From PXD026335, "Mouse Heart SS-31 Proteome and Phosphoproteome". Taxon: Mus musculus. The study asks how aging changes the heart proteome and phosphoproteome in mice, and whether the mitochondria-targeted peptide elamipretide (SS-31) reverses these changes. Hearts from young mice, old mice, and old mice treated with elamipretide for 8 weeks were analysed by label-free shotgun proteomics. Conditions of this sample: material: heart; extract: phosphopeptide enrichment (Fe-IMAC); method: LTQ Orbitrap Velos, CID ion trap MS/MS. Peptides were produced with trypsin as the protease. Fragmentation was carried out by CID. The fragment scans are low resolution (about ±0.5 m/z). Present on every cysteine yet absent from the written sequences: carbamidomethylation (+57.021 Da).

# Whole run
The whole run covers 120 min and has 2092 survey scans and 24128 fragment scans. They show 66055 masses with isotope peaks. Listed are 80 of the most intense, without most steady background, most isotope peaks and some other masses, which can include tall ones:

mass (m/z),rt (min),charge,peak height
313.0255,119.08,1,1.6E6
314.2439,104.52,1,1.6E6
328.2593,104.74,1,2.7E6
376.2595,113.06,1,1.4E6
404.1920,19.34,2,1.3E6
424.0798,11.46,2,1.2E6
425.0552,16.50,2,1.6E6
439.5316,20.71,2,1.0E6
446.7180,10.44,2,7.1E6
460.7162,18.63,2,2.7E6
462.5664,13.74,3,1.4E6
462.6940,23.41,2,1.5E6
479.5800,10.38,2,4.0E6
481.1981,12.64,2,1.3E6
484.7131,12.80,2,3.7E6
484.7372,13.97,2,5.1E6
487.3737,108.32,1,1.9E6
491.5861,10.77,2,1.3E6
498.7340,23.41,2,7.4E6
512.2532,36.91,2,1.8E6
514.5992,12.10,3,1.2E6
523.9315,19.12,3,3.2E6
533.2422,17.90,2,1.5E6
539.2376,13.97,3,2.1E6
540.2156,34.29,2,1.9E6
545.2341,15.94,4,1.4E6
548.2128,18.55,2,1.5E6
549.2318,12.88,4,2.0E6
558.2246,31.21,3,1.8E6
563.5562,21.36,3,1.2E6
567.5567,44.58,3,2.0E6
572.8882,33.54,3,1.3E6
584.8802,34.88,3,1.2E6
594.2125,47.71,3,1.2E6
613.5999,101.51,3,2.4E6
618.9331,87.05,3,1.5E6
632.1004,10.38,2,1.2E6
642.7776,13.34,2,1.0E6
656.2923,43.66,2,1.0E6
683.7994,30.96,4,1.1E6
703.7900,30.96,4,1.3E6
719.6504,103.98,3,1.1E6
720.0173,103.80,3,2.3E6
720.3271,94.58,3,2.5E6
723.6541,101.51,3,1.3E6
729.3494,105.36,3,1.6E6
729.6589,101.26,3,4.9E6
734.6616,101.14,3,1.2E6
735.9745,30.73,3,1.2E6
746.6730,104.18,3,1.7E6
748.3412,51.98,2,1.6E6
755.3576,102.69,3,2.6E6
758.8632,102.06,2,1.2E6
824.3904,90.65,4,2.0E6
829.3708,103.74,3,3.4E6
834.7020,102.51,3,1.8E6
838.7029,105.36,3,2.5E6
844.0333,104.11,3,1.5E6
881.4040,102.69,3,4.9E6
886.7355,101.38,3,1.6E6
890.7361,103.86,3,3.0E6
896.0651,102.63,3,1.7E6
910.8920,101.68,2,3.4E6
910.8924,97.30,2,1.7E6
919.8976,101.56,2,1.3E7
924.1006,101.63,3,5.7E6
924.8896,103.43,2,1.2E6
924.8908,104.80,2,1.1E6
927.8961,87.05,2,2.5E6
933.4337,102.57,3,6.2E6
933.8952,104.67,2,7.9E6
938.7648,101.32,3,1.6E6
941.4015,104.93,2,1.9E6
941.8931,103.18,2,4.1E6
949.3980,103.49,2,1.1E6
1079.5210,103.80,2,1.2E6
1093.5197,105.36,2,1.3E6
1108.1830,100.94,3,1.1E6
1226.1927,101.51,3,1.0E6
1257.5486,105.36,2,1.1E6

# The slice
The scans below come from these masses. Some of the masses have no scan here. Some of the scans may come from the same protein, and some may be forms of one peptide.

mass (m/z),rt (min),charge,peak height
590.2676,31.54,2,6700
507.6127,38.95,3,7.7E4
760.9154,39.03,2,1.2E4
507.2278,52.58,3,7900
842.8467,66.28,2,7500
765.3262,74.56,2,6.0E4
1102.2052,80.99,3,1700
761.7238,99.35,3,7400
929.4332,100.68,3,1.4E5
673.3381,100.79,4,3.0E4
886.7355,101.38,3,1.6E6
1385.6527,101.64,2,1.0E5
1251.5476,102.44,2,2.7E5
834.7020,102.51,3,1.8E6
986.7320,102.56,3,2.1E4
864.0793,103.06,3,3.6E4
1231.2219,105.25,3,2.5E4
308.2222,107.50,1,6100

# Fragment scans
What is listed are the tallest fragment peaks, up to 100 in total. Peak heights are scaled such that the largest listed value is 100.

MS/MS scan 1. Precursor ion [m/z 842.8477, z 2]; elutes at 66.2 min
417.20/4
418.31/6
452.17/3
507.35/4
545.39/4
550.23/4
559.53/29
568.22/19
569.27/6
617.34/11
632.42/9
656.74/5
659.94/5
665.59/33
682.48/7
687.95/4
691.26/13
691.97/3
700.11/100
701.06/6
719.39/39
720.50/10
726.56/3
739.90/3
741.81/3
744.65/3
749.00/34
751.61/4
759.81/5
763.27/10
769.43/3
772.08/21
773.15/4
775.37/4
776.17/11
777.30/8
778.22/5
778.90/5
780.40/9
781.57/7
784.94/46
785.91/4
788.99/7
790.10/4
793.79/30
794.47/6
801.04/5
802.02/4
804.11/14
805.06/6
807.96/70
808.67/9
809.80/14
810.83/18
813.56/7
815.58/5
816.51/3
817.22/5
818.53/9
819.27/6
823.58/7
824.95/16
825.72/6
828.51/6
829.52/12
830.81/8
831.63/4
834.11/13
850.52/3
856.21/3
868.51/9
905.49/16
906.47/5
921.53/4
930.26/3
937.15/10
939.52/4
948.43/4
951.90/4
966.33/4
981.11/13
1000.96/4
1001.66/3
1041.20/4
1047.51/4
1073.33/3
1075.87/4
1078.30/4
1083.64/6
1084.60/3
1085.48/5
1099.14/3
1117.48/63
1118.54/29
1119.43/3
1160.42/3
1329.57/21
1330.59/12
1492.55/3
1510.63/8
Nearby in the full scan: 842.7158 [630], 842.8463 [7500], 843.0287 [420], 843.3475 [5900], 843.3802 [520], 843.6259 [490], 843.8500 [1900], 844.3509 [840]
Sequence: STS(ph)PDPDWSSQLER
P(correct): 98%
Other possibilities: -
Marked peaks: y12-H3PO4^2 (700.11), y9 (1117.48), y6 (719.39), y12^2 (749.00), y11^2 (665.59), precursor-H3PO4^2 (793.79), y9^2 (559.53), y9+i (1118.54), y11 (1329.57), b5 (568.22), y7 (905.49), precursor-H2O^2 (834.11), y11+i (1330.59), y6+i (720.50), y5 (632.42), b8-H3PO4 (868.51), b7 (780.40), b13 (1510.63), b5+i (569.27), y7+i (906.47), y4 (545.39), b5-H2O (550.23), b8-H2O (948.43), y3 (417.20), b8 (966.33), b13-H2O (1492.55)

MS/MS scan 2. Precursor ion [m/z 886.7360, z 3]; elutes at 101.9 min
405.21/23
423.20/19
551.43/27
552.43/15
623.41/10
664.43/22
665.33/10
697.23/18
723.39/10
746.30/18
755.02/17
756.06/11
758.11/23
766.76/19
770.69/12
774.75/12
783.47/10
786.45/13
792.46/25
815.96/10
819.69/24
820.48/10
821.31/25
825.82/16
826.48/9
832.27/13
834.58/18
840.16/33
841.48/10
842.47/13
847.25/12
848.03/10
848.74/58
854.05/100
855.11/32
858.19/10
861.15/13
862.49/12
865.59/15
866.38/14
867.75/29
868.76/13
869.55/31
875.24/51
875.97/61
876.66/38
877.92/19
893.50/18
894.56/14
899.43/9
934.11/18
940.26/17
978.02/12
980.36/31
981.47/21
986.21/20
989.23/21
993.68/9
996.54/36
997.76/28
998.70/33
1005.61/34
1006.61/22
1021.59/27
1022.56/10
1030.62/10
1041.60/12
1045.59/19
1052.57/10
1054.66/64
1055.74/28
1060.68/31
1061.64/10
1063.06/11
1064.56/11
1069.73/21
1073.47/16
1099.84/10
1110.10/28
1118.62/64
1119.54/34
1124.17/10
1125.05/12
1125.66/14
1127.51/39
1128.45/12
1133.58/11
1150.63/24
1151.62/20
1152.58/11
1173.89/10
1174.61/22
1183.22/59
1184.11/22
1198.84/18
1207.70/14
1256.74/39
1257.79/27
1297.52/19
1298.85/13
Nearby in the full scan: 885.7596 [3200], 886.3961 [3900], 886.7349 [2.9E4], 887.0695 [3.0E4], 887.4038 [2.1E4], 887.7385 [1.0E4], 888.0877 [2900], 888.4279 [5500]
Sequence: RIEGGSS(ph)NVFSM(ox)FEQTQIQEFK
P(correct): 50%
Other possibilities: RIEGGS(ph)SNVFSM(ox)FEQTQIQEFK 45%
Marked peaks (best match): precursor-H3PO4^3 (854.05), b19^2 (1118.62), b18^2 (1054.66), b20^2 (1183.22), b10 (1127.51), b21^2 (1256.74), b18-H3PO4^2 (1005.61), y13^2 (840.16), b9 (980.36), y4 (551.43), y8 (1021.59), y6 (792.46), b14^2 (819.69), y9 (1150.63), y5 (664.43), b9+i (981.47), b19-H3PO4^2 (1069.73), y9+i (1151.62), y10 (1297.52), y3 (423.20), b16^2 (934.11), y7 (893.50), b15-H3PO4^2 (834.58), b13^2 (755.02), y17^2 (1073.47), b21-H3PO4^2 (1207.70), b10+i (1128.45), y8+i (1022.56), y5+i (665.33), b8-H3PO4 (783.47)

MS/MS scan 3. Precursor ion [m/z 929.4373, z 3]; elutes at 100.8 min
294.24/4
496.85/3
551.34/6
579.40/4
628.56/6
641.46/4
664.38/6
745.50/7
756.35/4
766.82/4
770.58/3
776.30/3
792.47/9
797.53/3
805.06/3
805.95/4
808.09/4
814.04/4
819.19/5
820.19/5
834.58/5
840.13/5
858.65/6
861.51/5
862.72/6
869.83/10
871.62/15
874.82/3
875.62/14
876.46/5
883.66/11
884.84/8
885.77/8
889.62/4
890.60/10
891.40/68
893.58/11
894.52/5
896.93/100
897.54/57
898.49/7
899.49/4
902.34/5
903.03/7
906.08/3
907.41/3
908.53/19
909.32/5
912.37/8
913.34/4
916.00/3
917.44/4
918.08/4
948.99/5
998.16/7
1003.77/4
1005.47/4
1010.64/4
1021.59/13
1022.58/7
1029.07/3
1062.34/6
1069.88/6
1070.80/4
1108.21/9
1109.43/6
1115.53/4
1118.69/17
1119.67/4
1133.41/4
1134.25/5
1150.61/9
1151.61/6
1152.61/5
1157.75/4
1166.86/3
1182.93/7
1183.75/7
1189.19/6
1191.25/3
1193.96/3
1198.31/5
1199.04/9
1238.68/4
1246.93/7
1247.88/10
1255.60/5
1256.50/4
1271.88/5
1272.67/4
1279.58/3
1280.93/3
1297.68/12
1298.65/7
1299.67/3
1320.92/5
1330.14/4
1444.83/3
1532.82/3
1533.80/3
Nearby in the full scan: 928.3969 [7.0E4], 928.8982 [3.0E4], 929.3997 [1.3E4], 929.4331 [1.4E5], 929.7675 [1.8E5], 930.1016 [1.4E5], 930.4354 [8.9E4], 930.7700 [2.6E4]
Sequence: KRIEGGS(ph)SNVFSM(ox)FEQTQIQEFK
P(correct): 55%
Other possibilities: KRIEGGSS(ph)NVFSM(ox)FEQTQIQEFK 45%
Marked peaks (best match): precursor-H3PO4^3 (896.93), b19^2 (1118.69), y8 (1021.59), y10 (1297.68), b15^2 (883.66), y7 (893.58), y9 (1150.61), y6 (792.47), y8+i (1022.58), b13^2 (745.50), y10+i (1298.65), y5 (664.38), y4 (551.34), y9+i (1151.61), b15-H3PO4^2 (834.58), b11 (1255.60), y7+i (894.52), b22-H3PO4^2 (1271.88), b17-H3PO4^2 (948.99), b21-H3PO4^2 (1198.31), b6 (641.46), y2 (294.24), b11+i (1256.50), y14^2 (889.62), b11-H3PO4^2 (579.40), b10-H3PO4 (1010.64), y11 (1444.83), b8-H3PO4 (797.53)

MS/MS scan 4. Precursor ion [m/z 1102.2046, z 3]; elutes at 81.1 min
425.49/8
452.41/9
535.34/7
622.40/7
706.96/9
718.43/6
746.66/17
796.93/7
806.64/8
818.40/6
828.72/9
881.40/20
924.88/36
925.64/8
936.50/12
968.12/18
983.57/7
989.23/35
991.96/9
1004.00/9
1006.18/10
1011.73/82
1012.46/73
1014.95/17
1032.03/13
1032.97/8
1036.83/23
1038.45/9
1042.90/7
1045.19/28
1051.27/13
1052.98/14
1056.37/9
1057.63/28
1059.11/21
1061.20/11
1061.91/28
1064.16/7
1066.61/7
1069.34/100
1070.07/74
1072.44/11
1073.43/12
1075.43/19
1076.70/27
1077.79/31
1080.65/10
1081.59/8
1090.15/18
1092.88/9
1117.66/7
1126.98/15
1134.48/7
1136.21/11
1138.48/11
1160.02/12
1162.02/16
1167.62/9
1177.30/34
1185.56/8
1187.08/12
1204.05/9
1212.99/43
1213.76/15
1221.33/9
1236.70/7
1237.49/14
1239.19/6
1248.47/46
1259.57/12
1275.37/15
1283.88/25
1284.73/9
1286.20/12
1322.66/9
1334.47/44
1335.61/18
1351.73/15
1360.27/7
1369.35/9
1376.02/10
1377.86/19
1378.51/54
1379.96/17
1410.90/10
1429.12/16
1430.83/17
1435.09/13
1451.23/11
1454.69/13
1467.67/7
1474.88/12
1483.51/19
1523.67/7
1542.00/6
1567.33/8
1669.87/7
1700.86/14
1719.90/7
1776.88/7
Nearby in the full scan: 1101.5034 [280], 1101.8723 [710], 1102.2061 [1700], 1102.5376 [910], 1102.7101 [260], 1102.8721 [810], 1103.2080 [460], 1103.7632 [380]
Sequence: TAS(ph)PLSTAAATMVSSSPATPSNIPHKPSQSTAK via the M+1 peak
P(correct): 45%
Other possibilities: T(ph)ASPLSTAAATMVSSSPATPSNIPHKPSQSTAK via the M+1 peak 25%; T(ph)ASPLSTAAATMVSSSPATPSN(deam)IPHKPSQSTAK 20%
Marked peaks (best match): precursor-H3PO4^3 (1069.34), y20^2 (1011.73), y25^2 (1248.47), y27^2 (1334.47), y24^2 (1212.99), y18^2 (924.88), y30^3 (989.23), y23^2 (1177.30), y26^2 (1283.88), y17^2 (881.40), y28^2 (1377.86), y19^2 (968.12), y14^2 (746.66), y22^2 (1126.98), y21^2 (1061.20), y10 (1080.65), b22^2 (1056.37), y10+i (1081.59), y15^2 (796.93), y9 (983.57), y22-H2O^2 (1117.66), y7 (718.43), y25-H2O^2 (1239.19)

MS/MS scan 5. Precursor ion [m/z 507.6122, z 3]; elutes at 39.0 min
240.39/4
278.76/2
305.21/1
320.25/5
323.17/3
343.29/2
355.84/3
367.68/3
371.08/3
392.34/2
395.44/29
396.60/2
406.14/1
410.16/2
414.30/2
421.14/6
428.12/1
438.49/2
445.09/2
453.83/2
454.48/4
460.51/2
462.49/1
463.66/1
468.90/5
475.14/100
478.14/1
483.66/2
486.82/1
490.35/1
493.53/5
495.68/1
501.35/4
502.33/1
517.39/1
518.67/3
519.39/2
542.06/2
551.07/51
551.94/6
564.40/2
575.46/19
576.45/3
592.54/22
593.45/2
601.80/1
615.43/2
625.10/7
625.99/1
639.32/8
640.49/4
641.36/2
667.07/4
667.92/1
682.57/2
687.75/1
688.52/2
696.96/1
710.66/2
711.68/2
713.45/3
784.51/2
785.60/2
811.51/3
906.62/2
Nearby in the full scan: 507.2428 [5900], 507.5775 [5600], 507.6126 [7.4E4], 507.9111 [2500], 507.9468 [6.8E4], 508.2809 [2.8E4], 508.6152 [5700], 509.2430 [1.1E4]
Sequence: (pyro)-QKT(ph)PPPVAPKPAVK
P(correct): 99%
Other possibilities: -
Marked peaks: precursor-H3PO4^3 (475.14), y11^2 (551.07), y12-H3PO4^3 (395.44), y12-H3PO4^2 (592.54), b3 (421.14), b4-NH3 (501.35), b2 (240.39), y7^2 (355.84), b3-H3PO4 (323.17), b7-H3PO4 (713.45), b7 (811.51), y7 (710.66), y4 (414.30), b8-H3PO4 (784.51), b5 (615.43), b4-NH3+i (502.33)

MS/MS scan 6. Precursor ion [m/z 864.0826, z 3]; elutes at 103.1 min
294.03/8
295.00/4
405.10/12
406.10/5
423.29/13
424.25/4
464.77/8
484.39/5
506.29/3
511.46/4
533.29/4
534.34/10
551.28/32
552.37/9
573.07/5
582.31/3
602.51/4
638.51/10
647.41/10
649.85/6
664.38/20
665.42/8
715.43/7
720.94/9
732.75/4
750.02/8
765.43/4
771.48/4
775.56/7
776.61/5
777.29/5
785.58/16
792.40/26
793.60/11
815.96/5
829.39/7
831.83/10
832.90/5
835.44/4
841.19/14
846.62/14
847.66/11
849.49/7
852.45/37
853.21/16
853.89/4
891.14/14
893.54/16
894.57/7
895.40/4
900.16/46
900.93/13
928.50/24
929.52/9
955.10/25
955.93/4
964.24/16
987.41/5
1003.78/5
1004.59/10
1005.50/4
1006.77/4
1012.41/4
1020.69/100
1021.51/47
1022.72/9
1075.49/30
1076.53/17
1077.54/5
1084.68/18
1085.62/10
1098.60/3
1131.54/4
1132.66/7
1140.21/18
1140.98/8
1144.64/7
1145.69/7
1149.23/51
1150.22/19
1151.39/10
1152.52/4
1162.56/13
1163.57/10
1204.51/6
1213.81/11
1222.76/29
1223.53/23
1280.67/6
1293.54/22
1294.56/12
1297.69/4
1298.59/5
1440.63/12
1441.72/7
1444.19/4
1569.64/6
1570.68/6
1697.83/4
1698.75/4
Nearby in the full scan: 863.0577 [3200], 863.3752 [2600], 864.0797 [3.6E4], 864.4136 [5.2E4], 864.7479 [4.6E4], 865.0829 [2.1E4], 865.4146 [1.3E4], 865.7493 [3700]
Sequence: (fo)-RIEGGSSNVFSMFEQTQIQEFK
P(correct): 70%
Other possibilities: something unlisted 30%
Marked peaks: b18^2 (1020.69), b20^2 (1149.23), y8 (1021.51), b16^2 (900.16), y4 (551.28), b10 (1075.49), b21^2 (1222.76), y6 (792.40), b17-H2O^2 (955.10), b9 (928.50), b12 (1293.54), y5 (664.38), b20-H2O^2 (1140.21), b19^2 (1084.68), b10+i (1076.53), y7 (893.54), b14^2 (785.58), b17^2 (964.24), y3 (423.29), b11 (1162.56), b13 (1440.63), b12+i (1294.56), y3-H2O (405.10), b12-H2O^2 (638.51), b11+i (1163.57), y13^2 (831.83), b12^2 (647.41), y4-NH3 (534.34), y8-NH3 (1004.59), y4+i (552.37), b9+i (929.52), b13^2 (720.94), b9^2 (464.77), y5+i (665.42), y2 (294.03), b8 (829.39), y7+i (894.57), b13+i (1441.72), b15^2 (849.49), y10-NH3 (1280.67), b14 (1569.64), b14+i (1570.68), b15 (1697.83), y8-NH3+i (1005.50), y10 (1297.69), y4-H2O (533.29), y3+i (424.25), b15+i (1698.75)

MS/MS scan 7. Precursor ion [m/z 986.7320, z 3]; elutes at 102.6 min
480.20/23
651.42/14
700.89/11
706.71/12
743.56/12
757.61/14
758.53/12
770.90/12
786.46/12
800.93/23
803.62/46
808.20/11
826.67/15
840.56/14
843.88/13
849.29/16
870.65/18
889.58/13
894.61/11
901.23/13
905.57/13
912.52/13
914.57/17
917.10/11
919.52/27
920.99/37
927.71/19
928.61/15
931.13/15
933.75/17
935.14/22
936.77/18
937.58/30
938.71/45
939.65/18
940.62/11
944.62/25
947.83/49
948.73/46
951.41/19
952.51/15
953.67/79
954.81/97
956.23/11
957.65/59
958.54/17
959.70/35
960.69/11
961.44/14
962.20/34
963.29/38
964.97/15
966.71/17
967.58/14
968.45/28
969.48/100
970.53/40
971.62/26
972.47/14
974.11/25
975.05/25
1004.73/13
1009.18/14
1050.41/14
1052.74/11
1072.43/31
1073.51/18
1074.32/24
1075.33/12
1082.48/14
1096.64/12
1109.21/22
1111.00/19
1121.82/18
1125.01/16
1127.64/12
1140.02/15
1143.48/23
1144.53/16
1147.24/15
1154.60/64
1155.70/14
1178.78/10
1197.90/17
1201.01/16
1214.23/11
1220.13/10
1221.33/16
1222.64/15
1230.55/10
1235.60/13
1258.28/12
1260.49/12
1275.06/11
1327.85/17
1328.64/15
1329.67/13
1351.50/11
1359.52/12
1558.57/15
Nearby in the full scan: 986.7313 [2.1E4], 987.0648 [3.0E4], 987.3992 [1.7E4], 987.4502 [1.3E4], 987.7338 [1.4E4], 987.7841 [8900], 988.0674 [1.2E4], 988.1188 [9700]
Sequence: GTGGDS(ph)GPEEDYLSLGAEACNFMQSSAK
P(correct): 70%
Other possibilities: GT(ph)GGDSGPEEDYLSLGAEACNFMQSSAK 10%; something unlisted 20%
Marked peaks (best match): b22^2 (1154.60), y17^2 (938.71), y9 (1072.43), y10 (1143.48), y15^2 (800.93), y9+i (1073.51), b25^2 (1327.85), y10+i (1144.53), b15 (1558.57), y14^2 (757.61), y6 (651.42), y8 (912.52), b17^2 (843.88), b13-H3PO4 (1260.49), b23^2 (1220.13)

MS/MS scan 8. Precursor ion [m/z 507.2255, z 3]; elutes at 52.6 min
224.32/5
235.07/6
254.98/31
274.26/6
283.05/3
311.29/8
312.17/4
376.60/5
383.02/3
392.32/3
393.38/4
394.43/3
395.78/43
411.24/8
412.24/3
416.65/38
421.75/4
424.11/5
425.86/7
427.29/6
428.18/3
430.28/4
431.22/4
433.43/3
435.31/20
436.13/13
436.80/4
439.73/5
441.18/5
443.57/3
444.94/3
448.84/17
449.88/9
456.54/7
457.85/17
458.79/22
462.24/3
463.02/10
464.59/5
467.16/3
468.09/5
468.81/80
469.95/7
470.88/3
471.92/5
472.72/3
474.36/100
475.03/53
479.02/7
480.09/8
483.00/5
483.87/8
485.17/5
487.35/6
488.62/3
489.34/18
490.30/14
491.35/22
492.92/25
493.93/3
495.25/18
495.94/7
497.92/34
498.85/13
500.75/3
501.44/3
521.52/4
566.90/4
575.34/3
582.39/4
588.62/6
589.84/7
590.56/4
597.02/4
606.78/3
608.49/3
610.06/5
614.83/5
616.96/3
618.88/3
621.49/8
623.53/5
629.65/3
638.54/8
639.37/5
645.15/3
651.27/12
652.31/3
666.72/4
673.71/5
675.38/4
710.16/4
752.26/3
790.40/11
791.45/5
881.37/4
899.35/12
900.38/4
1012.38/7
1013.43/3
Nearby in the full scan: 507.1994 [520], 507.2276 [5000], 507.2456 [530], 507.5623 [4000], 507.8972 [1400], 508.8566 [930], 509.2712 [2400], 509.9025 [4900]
Sequence: SSS(ph)HGDTFLPHVR
P(correct): 65%
Other possibilities: SS(ph)SHGDTFLPHVR 10%; S(ph)SSHGDTFLPHVR 10%
Marked peaks (best match): precursor-H3PO4^3 (474.36), b9-H2O^2 (497.92), y4^2 (254.98), y8^2 (492.92), y4-NH3 (491.35), y7^2 (435.31), b9-H3PO4^2 (457.85), b8 (899.35), b6 (651.27), y5 (621.49), y3 (411.24), b9 (1012.38), y2 (274.26), b8+i (900.38), b6+i (652.31), b9+i (1013.43), b7 (752.26)

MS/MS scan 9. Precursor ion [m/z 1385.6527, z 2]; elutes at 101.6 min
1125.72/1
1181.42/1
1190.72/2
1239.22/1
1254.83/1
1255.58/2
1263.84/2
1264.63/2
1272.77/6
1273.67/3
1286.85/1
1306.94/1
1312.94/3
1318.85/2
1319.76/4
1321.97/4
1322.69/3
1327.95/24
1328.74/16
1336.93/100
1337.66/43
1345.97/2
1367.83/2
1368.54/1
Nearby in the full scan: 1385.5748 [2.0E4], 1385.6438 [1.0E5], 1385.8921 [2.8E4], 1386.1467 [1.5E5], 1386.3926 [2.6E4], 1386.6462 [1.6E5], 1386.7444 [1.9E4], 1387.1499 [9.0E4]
Sequence: KRIEGGSS(ph)NVFSMFEQTQIQEFK
P(correct): 20%
Other possibilities: KRIEGGS(ph)SNVFSMFEQTQIQEFK 20%; KRIEGGSSNVFS(ph)MFEQTQIQEFK 10%; KRIEGGSSNVFSMFEQT(ph)QIQEFK 5%; something unlisted 45%
Marked peaks (best match): precursor-H3PO4^2 (1336.93), y22-H3PO4^2 (1272.77), b22-H3PO4^2 (1263.84)

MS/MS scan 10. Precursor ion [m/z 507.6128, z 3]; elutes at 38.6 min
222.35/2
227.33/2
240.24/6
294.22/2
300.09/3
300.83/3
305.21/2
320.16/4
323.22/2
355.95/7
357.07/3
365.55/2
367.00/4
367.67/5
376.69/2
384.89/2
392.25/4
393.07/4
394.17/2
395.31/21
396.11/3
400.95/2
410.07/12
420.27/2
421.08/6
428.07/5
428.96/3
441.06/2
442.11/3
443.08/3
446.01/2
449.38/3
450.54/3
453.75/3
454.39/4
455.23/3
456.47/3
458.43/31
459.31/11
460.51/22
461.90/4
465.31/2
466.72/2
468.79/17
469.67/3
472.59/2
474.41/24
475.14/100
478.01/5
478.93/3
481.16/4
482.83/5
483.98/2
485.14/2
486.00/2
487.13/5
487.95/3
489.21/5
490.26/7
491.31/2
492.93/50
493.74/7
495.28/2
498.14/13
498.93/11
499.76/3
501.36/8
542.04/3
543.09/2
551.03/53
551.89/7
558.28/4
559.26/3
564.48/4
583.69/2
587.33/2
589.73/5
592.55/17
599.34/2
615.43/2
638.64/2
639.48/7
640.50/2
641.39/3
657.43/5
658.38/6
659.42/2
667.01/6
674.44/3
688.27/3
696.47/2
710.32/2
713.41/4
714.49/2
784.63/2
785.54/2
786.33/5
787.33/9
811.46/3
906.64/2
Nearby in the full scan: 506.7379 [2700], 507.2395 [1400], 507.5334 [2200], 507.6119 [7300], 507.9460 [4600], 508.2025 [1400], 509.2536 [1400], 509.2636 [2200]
Same precursor as scan 5 and at about the same time. Shared peaks include that scan's b2, b5, b7 and y11^2.
Sequence: (pyro)-QKT(ph)PPPVAPKPAVK
P(correct): 99%
Other possibilities: -
Marked peaks: precursor-H3PO4^3 (475.14), y11^2 (551.03), y12-H3PO4^2 (592.55), y6 (639.48), b2 (240.24), b7-H3PO4 (713.41), b7 (811.46), b5 (615.43), y9 (906.64), b7-H3PO4+i (714.49), y6+i (640.50)

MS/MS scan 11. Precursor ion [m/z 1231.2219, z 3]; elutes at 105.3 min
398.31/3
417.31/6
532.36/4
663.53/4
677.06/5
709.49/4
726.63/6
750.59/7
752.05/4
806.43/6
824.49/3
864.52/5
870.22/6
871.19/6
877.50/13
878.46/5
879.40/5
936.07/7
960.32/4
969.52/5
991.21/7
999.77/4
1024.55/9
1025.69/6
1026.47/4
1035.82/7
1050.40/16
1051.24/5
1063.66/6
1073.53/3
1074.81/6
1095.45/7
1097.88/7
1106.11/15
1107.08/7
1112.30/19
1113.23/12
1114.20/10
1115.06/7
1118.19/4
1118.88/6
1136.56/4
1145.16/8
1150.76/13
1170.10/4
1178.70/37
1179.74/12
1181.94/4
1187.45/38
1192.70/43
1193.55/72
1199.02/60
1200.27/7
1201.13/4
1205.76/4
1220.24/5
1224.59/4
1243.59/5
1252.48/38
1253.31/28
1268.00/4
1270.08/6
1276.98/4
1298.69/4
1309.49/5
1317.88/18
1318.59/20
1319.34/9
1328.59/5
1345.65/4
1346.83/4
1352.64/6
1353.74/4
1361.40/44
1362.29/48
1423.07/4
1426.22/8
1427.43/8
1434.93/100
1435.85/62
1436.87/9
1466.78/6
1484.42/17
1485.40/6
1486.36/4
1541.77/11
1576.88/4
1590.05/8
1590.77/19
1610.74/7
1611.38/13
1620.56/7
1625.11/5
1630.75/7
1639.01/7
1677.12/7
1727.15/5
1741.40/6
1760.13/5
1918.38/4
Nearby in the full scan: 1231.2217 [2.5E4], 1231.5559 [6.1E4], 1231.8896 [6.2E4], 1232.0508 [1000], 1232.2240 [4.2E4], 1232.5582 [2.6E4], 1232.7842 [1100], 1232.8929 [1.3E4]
Sequence: IEGGS(ph)SNVFSMFEQTQIQEFKEAFTIMDQNR
P(correct): 50%
Other possibilities: IEGGSS(ph)NVFSMFEQTQIQEFKEAFTIMDQNR 45%
Marked peaks (best match): y23^2 (1434.93), y30^3 (1193.55), precursor-H3PO4^3 (1199.02), y22^2 (1361.40), y20^2 (1252.48), y19^2 (1178.70), b12-H2O (1318.59), y21^2 (1317.88), y24^2 (1484.42), y17^2 (1050.40), y29^3 (1150.76), y7 (877.50), y8 (1024.55), y13-H2O (1610.74), y9 (1095.45), y3 (417.31), y11 (1352.64), y8+i (1025.69), y7+i (878.46), y11+i (1353.74), y10 (1224.59), y4 (532.36), y16^2 (999.77), b8 (824.49)

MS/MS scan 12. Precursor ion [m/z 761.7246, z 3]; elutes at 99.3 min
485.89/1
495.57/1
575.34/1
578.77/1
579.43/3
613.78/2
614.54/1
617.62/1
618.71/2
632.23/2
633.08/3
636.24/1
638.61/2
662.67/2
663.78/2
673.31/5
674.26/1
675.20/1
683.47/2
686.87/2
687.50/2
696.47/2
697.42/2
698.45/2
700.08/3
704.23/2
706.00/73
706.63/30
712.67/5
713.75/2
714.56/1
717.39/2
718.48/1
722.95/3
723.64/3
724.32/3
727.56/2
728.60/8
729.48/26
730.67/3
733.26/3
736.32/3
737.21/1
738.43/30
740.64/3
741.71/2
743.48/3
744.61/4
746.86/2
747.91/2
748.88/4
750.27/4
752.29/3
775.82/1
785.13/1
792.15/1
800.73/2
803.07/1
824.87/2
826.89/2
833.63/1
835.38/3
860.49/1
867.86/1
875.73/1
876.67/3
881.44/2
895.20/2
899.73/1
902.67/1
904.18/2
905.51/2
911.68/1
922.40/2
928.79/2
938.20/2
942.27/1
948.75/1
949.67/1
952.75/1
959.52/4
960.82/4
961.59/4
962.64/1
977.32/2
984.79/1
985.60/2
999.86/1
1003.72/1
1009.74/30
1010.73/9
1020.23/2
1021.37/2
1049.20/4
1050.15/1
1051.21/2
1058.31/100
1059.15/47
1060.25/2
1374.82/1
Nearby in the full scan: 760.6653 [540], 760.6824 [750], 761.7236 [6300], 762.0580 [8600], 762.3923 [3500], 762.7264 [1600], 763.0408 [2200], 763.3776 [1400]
Sequence: APPPVAYNPIHS(ph)PSYPLAAIK
P(correct): 80%
Other possibilities: APPPVAYNPIHSPS(ph)YPLAAIK 5%
Marked peaks (best match): y19^2 (1058.31), b14-H3PO4^2 or y19^3 (706.00), y18^2 (1009.74), y20^3 (738.43), precursor-H3PO4^3 (729.48), y9 (959.52), b11^2 (579.43), y11^2 (632.23), b20-H3PO4^2 (1020.23), b7 (696.47)

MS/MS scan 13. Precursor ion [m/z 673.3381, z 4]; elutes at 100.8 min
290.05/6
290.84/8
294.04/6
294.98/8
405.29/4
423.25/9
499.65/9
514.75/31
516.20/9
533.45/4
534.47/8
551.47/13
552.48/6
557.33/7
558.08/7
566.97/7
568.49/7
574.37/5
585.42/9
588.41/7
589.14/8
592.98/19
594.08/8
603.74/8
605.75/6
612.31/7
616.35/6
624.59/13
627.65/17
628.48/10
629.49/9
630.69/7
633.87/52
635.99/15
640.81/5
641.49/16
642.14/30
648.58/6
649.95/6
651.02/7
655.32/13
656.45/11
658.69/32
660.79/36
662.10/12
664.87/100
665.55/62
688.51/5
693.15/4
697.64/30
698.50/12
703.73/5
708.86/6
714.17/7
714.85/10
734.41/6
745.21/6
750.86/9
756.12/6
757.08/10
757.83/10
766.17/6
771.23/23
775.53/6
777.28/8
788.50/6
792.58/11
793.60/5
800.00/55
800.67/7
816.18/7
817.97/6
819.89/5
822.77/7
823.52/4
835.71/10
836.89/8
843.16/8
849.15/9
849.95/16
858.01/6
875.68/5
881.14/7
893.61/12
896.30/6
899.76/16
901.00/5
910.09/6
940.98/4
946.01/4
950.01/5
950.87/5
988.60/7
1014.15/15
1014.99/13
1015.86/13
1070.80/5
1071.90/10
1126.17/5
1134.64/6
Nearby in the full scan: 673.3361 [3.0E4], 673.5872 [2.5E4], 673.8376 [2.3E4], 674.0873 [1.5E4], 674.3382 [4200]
Sequence: KRIEGGSSNVFSMFEQTQIQEFK
P(correct): 99%
Other possibilities: -
Marked peaks: b21^3 (800.00), b17^3 (633.87), b14^3 or b10^2 (514.75), b13^2 (697.64), b14^2 (771.23), b6 (641.49), b16^2 (899.76), b18^2 (1014.15), y4 (551.47), y7 (893.61), y6 (792.58), b20^3 (757.08), b15^2 (835.71), y11^2 (714.85), y3 (423.25), y6+i (793.60), y3-H2O (405.29)

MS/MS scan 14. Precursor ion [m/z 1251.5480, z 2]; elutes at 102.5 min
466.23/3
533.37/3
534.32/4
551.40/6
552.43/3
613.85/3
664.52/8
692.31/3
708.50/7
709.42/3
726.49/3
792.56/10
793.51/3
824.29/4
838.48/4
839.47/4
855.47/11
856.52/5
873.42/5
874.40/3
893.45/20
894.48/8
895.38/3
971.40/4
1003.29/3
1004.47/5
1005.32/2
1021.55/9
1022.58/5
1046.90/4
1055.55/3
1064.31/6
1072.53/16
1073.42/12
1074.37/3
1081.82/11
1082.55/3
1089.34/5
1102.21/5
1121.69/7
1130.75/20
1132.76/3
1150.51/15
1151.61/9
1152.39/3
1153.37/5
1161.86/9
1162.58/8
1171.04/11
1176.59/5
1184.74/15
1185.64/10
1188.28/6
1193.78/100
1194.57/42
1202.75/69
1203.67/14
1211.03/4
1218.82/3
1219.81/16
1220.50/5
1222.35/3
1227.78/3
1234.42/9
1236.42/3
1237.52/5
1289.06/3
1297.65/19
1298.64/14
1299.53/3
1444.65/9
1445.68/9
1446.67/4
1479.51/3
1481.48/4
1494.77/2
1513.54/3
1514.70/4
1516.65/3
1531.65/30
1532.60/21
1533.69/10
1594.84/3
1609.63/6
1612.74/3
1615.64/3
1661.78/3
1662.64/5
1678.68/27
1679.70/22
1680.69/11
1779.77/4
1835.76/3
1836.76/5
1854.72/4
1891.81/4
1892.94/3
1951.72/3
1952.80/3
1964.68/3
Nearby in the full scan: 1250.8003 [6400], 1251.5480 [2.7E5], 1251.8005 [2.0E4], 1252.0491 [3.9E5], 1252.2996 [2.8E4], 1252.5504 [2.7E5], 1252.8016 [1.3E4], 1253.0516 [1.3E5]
Against scan 13, the neutral mass is about 188.24 Da lighter. The peaks in common include that scan's y4, y6 and y7.
Sequence: IEGGS(ph)SNVFSM(ox)FEQTQIQEFK
P(correct): 50%
Other possibilities: IEGGSS(ph)NVFSM(ox)FEQTQIQEFK 45%
Marked peaks (best match): precursor-H3PO4^2 (1202.75), y12 (1531.65), y13 (1678.68), y13+i (1679.70), y12+i (1532.60), y19^2 (1130.75), y7 (893.45), y10 (1297.65), y9 (1150.51), y10+i (1298.64), y19-H3PO4^2 (1081.82), y6 (792.56), y8 (1021.55), y11+i (1445.68), y9+i (1151.61), y11 (1444.65), y7+i (894.48), y4 (551.40), b14 (1609.63), y8-NH3 (1004.47), b9-H3PO4 (873.42), y8+i (1022.58), y12-NH3 (1514.70), b8 (824.29), y15 (1891.81), b13 (1481.48), y4-NH3 (534.32), b9 (971.40), b17 (1951.72), y13-NH3 (1661.78), b17+i (1952.80), y4+i (552.43), y6+i (793.51), y15+i (1892.94), b15-H3PO4 (1612.74), b9-H3PO4+i (874.40), y8-NH3+i (1005.32)

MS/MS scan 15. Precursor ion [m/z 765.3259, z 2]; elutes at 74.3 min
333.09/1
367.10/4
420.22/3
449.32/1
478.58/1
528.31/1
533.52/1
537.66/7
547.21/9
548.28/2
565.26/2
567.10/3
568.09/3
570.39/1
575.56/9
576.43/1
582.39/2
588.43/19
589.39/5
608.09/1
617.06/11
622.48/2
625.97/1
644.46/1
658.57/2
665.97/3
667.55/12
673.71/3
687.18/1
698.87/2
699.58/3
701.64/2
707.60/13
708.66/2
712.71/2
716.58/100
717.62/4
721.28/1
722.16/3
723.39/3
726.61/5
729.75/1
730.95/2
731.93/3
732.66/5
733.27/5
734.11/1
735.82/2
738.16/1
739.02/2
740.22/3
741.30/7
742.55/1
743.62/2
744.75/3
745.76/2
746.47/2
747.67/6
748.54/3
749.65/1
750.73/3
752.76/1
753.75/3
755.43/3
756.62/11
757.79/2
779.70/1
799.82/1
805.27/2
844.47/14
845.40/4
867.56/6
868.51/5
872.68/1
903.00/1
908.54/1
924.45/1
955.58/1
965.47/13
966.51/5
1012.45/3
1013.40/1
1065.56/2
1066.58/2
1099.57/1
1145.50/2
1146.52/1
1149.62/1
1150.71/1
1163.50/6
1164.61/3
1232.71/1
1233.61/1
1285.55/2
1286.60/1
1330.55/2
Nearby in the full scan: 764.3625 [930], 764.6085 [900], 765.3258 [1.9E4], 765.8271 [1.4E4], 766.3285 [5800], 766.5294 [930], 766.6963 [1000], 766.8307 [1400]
Sequence: AQS(ph)PTPS(ph)LPASWK
P(correct): 98%
Other possibilities: -
Marked peaks: precursor-H3PO4^2 (716.58), y5 (588.43), b8-H3PO4 (844.47), y8 (965.47), y11-H3PO4^2 (617.06), precursor-H2O^2 (756.62), b5-H2O (547.21), y8-H3PO4 (867.56), y10 (1163.50), y5+i (589.39), y8+i (966.51), b8-H3PO4+i (845.40), b3 (367.10), y11^2 (665.97), y10+i (1164.61), b10-H3PO4 (1012.45), y3 (420.22), y10-H2O (1145.50), y11 (1330.55), y10-H3PO4 (1065.56), b12-H3PO4 (1285.55), b10-H3PO4+i (1013.40), b12-H3PO4+i (1286.60)

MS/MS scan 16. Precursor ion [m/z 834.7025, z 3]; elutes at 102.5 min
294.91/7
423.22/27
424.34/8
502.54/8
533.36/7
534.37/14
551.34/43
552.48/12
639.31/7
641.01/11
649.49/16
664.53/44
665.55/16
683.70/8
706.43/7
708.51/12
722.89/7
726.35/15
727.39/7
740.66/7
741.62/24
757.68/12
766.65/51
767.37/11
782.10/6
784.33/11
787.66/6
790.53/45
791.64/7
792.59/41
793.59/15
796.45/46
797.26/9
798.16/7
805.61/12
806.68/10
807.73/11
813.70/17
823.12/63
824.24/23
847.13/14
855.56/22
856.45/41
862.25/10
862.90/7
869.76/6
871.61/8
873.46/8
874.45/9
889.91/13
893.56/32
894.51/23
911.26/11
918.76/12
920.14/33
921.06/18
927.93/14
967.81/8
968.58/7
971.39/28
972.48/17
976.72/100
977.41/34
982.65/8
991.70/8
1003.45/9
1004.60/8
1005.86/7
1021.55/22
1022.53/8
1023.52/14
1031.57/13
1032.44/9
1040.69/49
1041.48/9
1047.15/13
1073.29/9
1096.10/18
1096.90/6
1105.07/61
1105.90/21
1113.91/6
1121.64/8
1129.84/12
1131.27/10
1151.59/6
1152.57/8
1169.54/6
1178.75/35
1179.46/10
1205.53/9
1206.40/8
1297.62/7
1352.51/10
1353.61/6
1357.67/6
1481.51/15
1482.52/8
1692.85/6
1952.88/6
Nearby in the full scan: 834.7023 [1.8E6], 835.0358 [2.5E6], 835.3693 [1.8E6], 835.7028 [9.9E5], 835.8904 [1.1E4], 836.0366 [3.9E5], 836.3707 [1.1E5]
Against scan 13, this peptide measures about 188.24 Da lighter. Shared peaks include that scan's y3, y4, y6 and y7. Shifted by that mass, divided by the ion's charge: scan 13's b15^2 to 741.62 (b13^2 here), b16^2 to 805.61 (b14^2 here), b18^2 to 920.14 (b16^2 here).
Sequence: IEGGS(ph)SNVFSM(ox)FEQTQIQEFK
P(correct): 55%
Other possibilities: IEGGSS(ph)NVFSM(ox)FEQTQIQEFK 45%
Marked peaks (best match): b17^2 (976.72), b19^2 (1105.07), y12^2 (766.65), b18^2 (1040.69), b14-H2O^2 (796.45), y5 (664.53), y4 (551.34), y6 (792.59), b20^2 (1178.75), b16^2 (920.14), y7 (893.56), b9 (971.39), y3 (423.22), b13^2 (741.62), y7+i (894.51), y8 (1021.55), b19-H2O^2 (1096.10), b9+i (972.48), y5+i (665.55), y10^2 (649.49), y6+i (793.59), b13 (1481.51), b8-H3PO4 (726.35), y4-NH3 (534.37), b18-H2O^2 (1031.57), y14^2 (889.91), b14^2 (805.61), y4+i (552.48), b12 (1352.51), b11 (1205.53), y19-H2O^2 (1121.64), b9-H3PO4 (873.46), b18-H3PO4^2 (991.70), b11+i (1206.40), y8+i (1022.53), b13+i (1482.52), y3+i (424.34), y11^2 (722.89), y10 (1297.62), b8-H3PO4+i (727.39), y4-H2O (533.36), b20-H2O^2 (1169.54), b12+i (1353.61)

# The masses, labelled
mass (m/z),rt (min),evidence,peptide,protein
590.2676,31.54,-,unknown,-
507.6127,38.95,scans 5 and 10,(pyro)-QKT(ph)PPPVAPKPAVK,Synpo2
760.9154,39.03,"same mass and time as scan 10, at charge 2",(pyro)-QKT(ph)PPPVAPKPAVK,Synpo2
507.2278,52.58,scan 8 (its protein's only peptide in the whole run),SSS(ph)HGDTFLPHVR (site uncertain),Frmd5 (rests on one peptide)
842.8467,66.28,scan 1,STS(ph)PDPDWSSQLER,Synpo2
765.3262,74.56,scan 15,AQS(ph)PTPS(ph)LPASWK,Synpo2
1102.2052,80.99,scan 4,TAS(ph)PLSTAAATMVSSSPATPSNIPHKPSQSTAK via the M+1 peak (modification uncertain),Clip1
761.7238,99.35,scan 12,APPPVAYNPIHS(ph)PSYPLAAIK (site uncertain),Synpo2
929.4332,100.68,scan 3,KRIEGGS(ph)SNVFSM(ox)FEQTQIQEFK (site uncertain),Myl2
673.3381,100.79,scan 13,KRIEGGSSNVFSMFEQTQIQEFK,Myl2
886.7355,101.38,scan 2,RIEGGSS(ph)NVFSM(ox)FEQTQIQEFK (site uncertain),Myl2
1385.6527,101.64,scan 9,KRIEGGSS(ph)NVFSMFEQTQIQEFK (only a guess),"Myl2, if the peptide is right"
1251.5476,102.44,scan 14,IEGGS(ph)SNVFSM(ox)FEQTQIQEFK (site uncertain),Myl2
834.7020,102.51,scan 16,IEGGS(ph)SNVFSM(ox)FEQTQIQEFK (site uncertain),Myl2
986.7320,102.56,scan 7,GTGGDS(ph)GPEEDYLSLGAEACNFMQSSAK (uncertain),"Synpo2, if the peptide is right"
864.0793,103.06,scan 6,(fo)-RIEGGSSNVFSMFEQTQIQEFK (uncertain),"Myl2, if the peptide is right"
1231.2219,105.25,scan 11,IEGGS(ph)SNVFSMFEQTQIQEFKEAFTIMDQNR (site uncertain),Myl2
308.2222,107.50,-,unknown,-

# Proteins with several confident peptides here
- Scans 1, 5, 10, 12 and 15: 4 peptides of Synaptopodin-2 (Synpo2, Q91YE8). These scans cover residues 218-231, 742-755, 893-905 and 912-932 of its 1087 residues. Scan 7 may belong here too.
- Scans 2, 3, 11, 13, 14 and 16: 4 peptides of Myosin regulatory light chain 2, ventricular/cardiac muscle isoform (Myl2, P51667). These scans cover residues 8-40 of its 166 residues. Scans 6 and 9 may belong here too.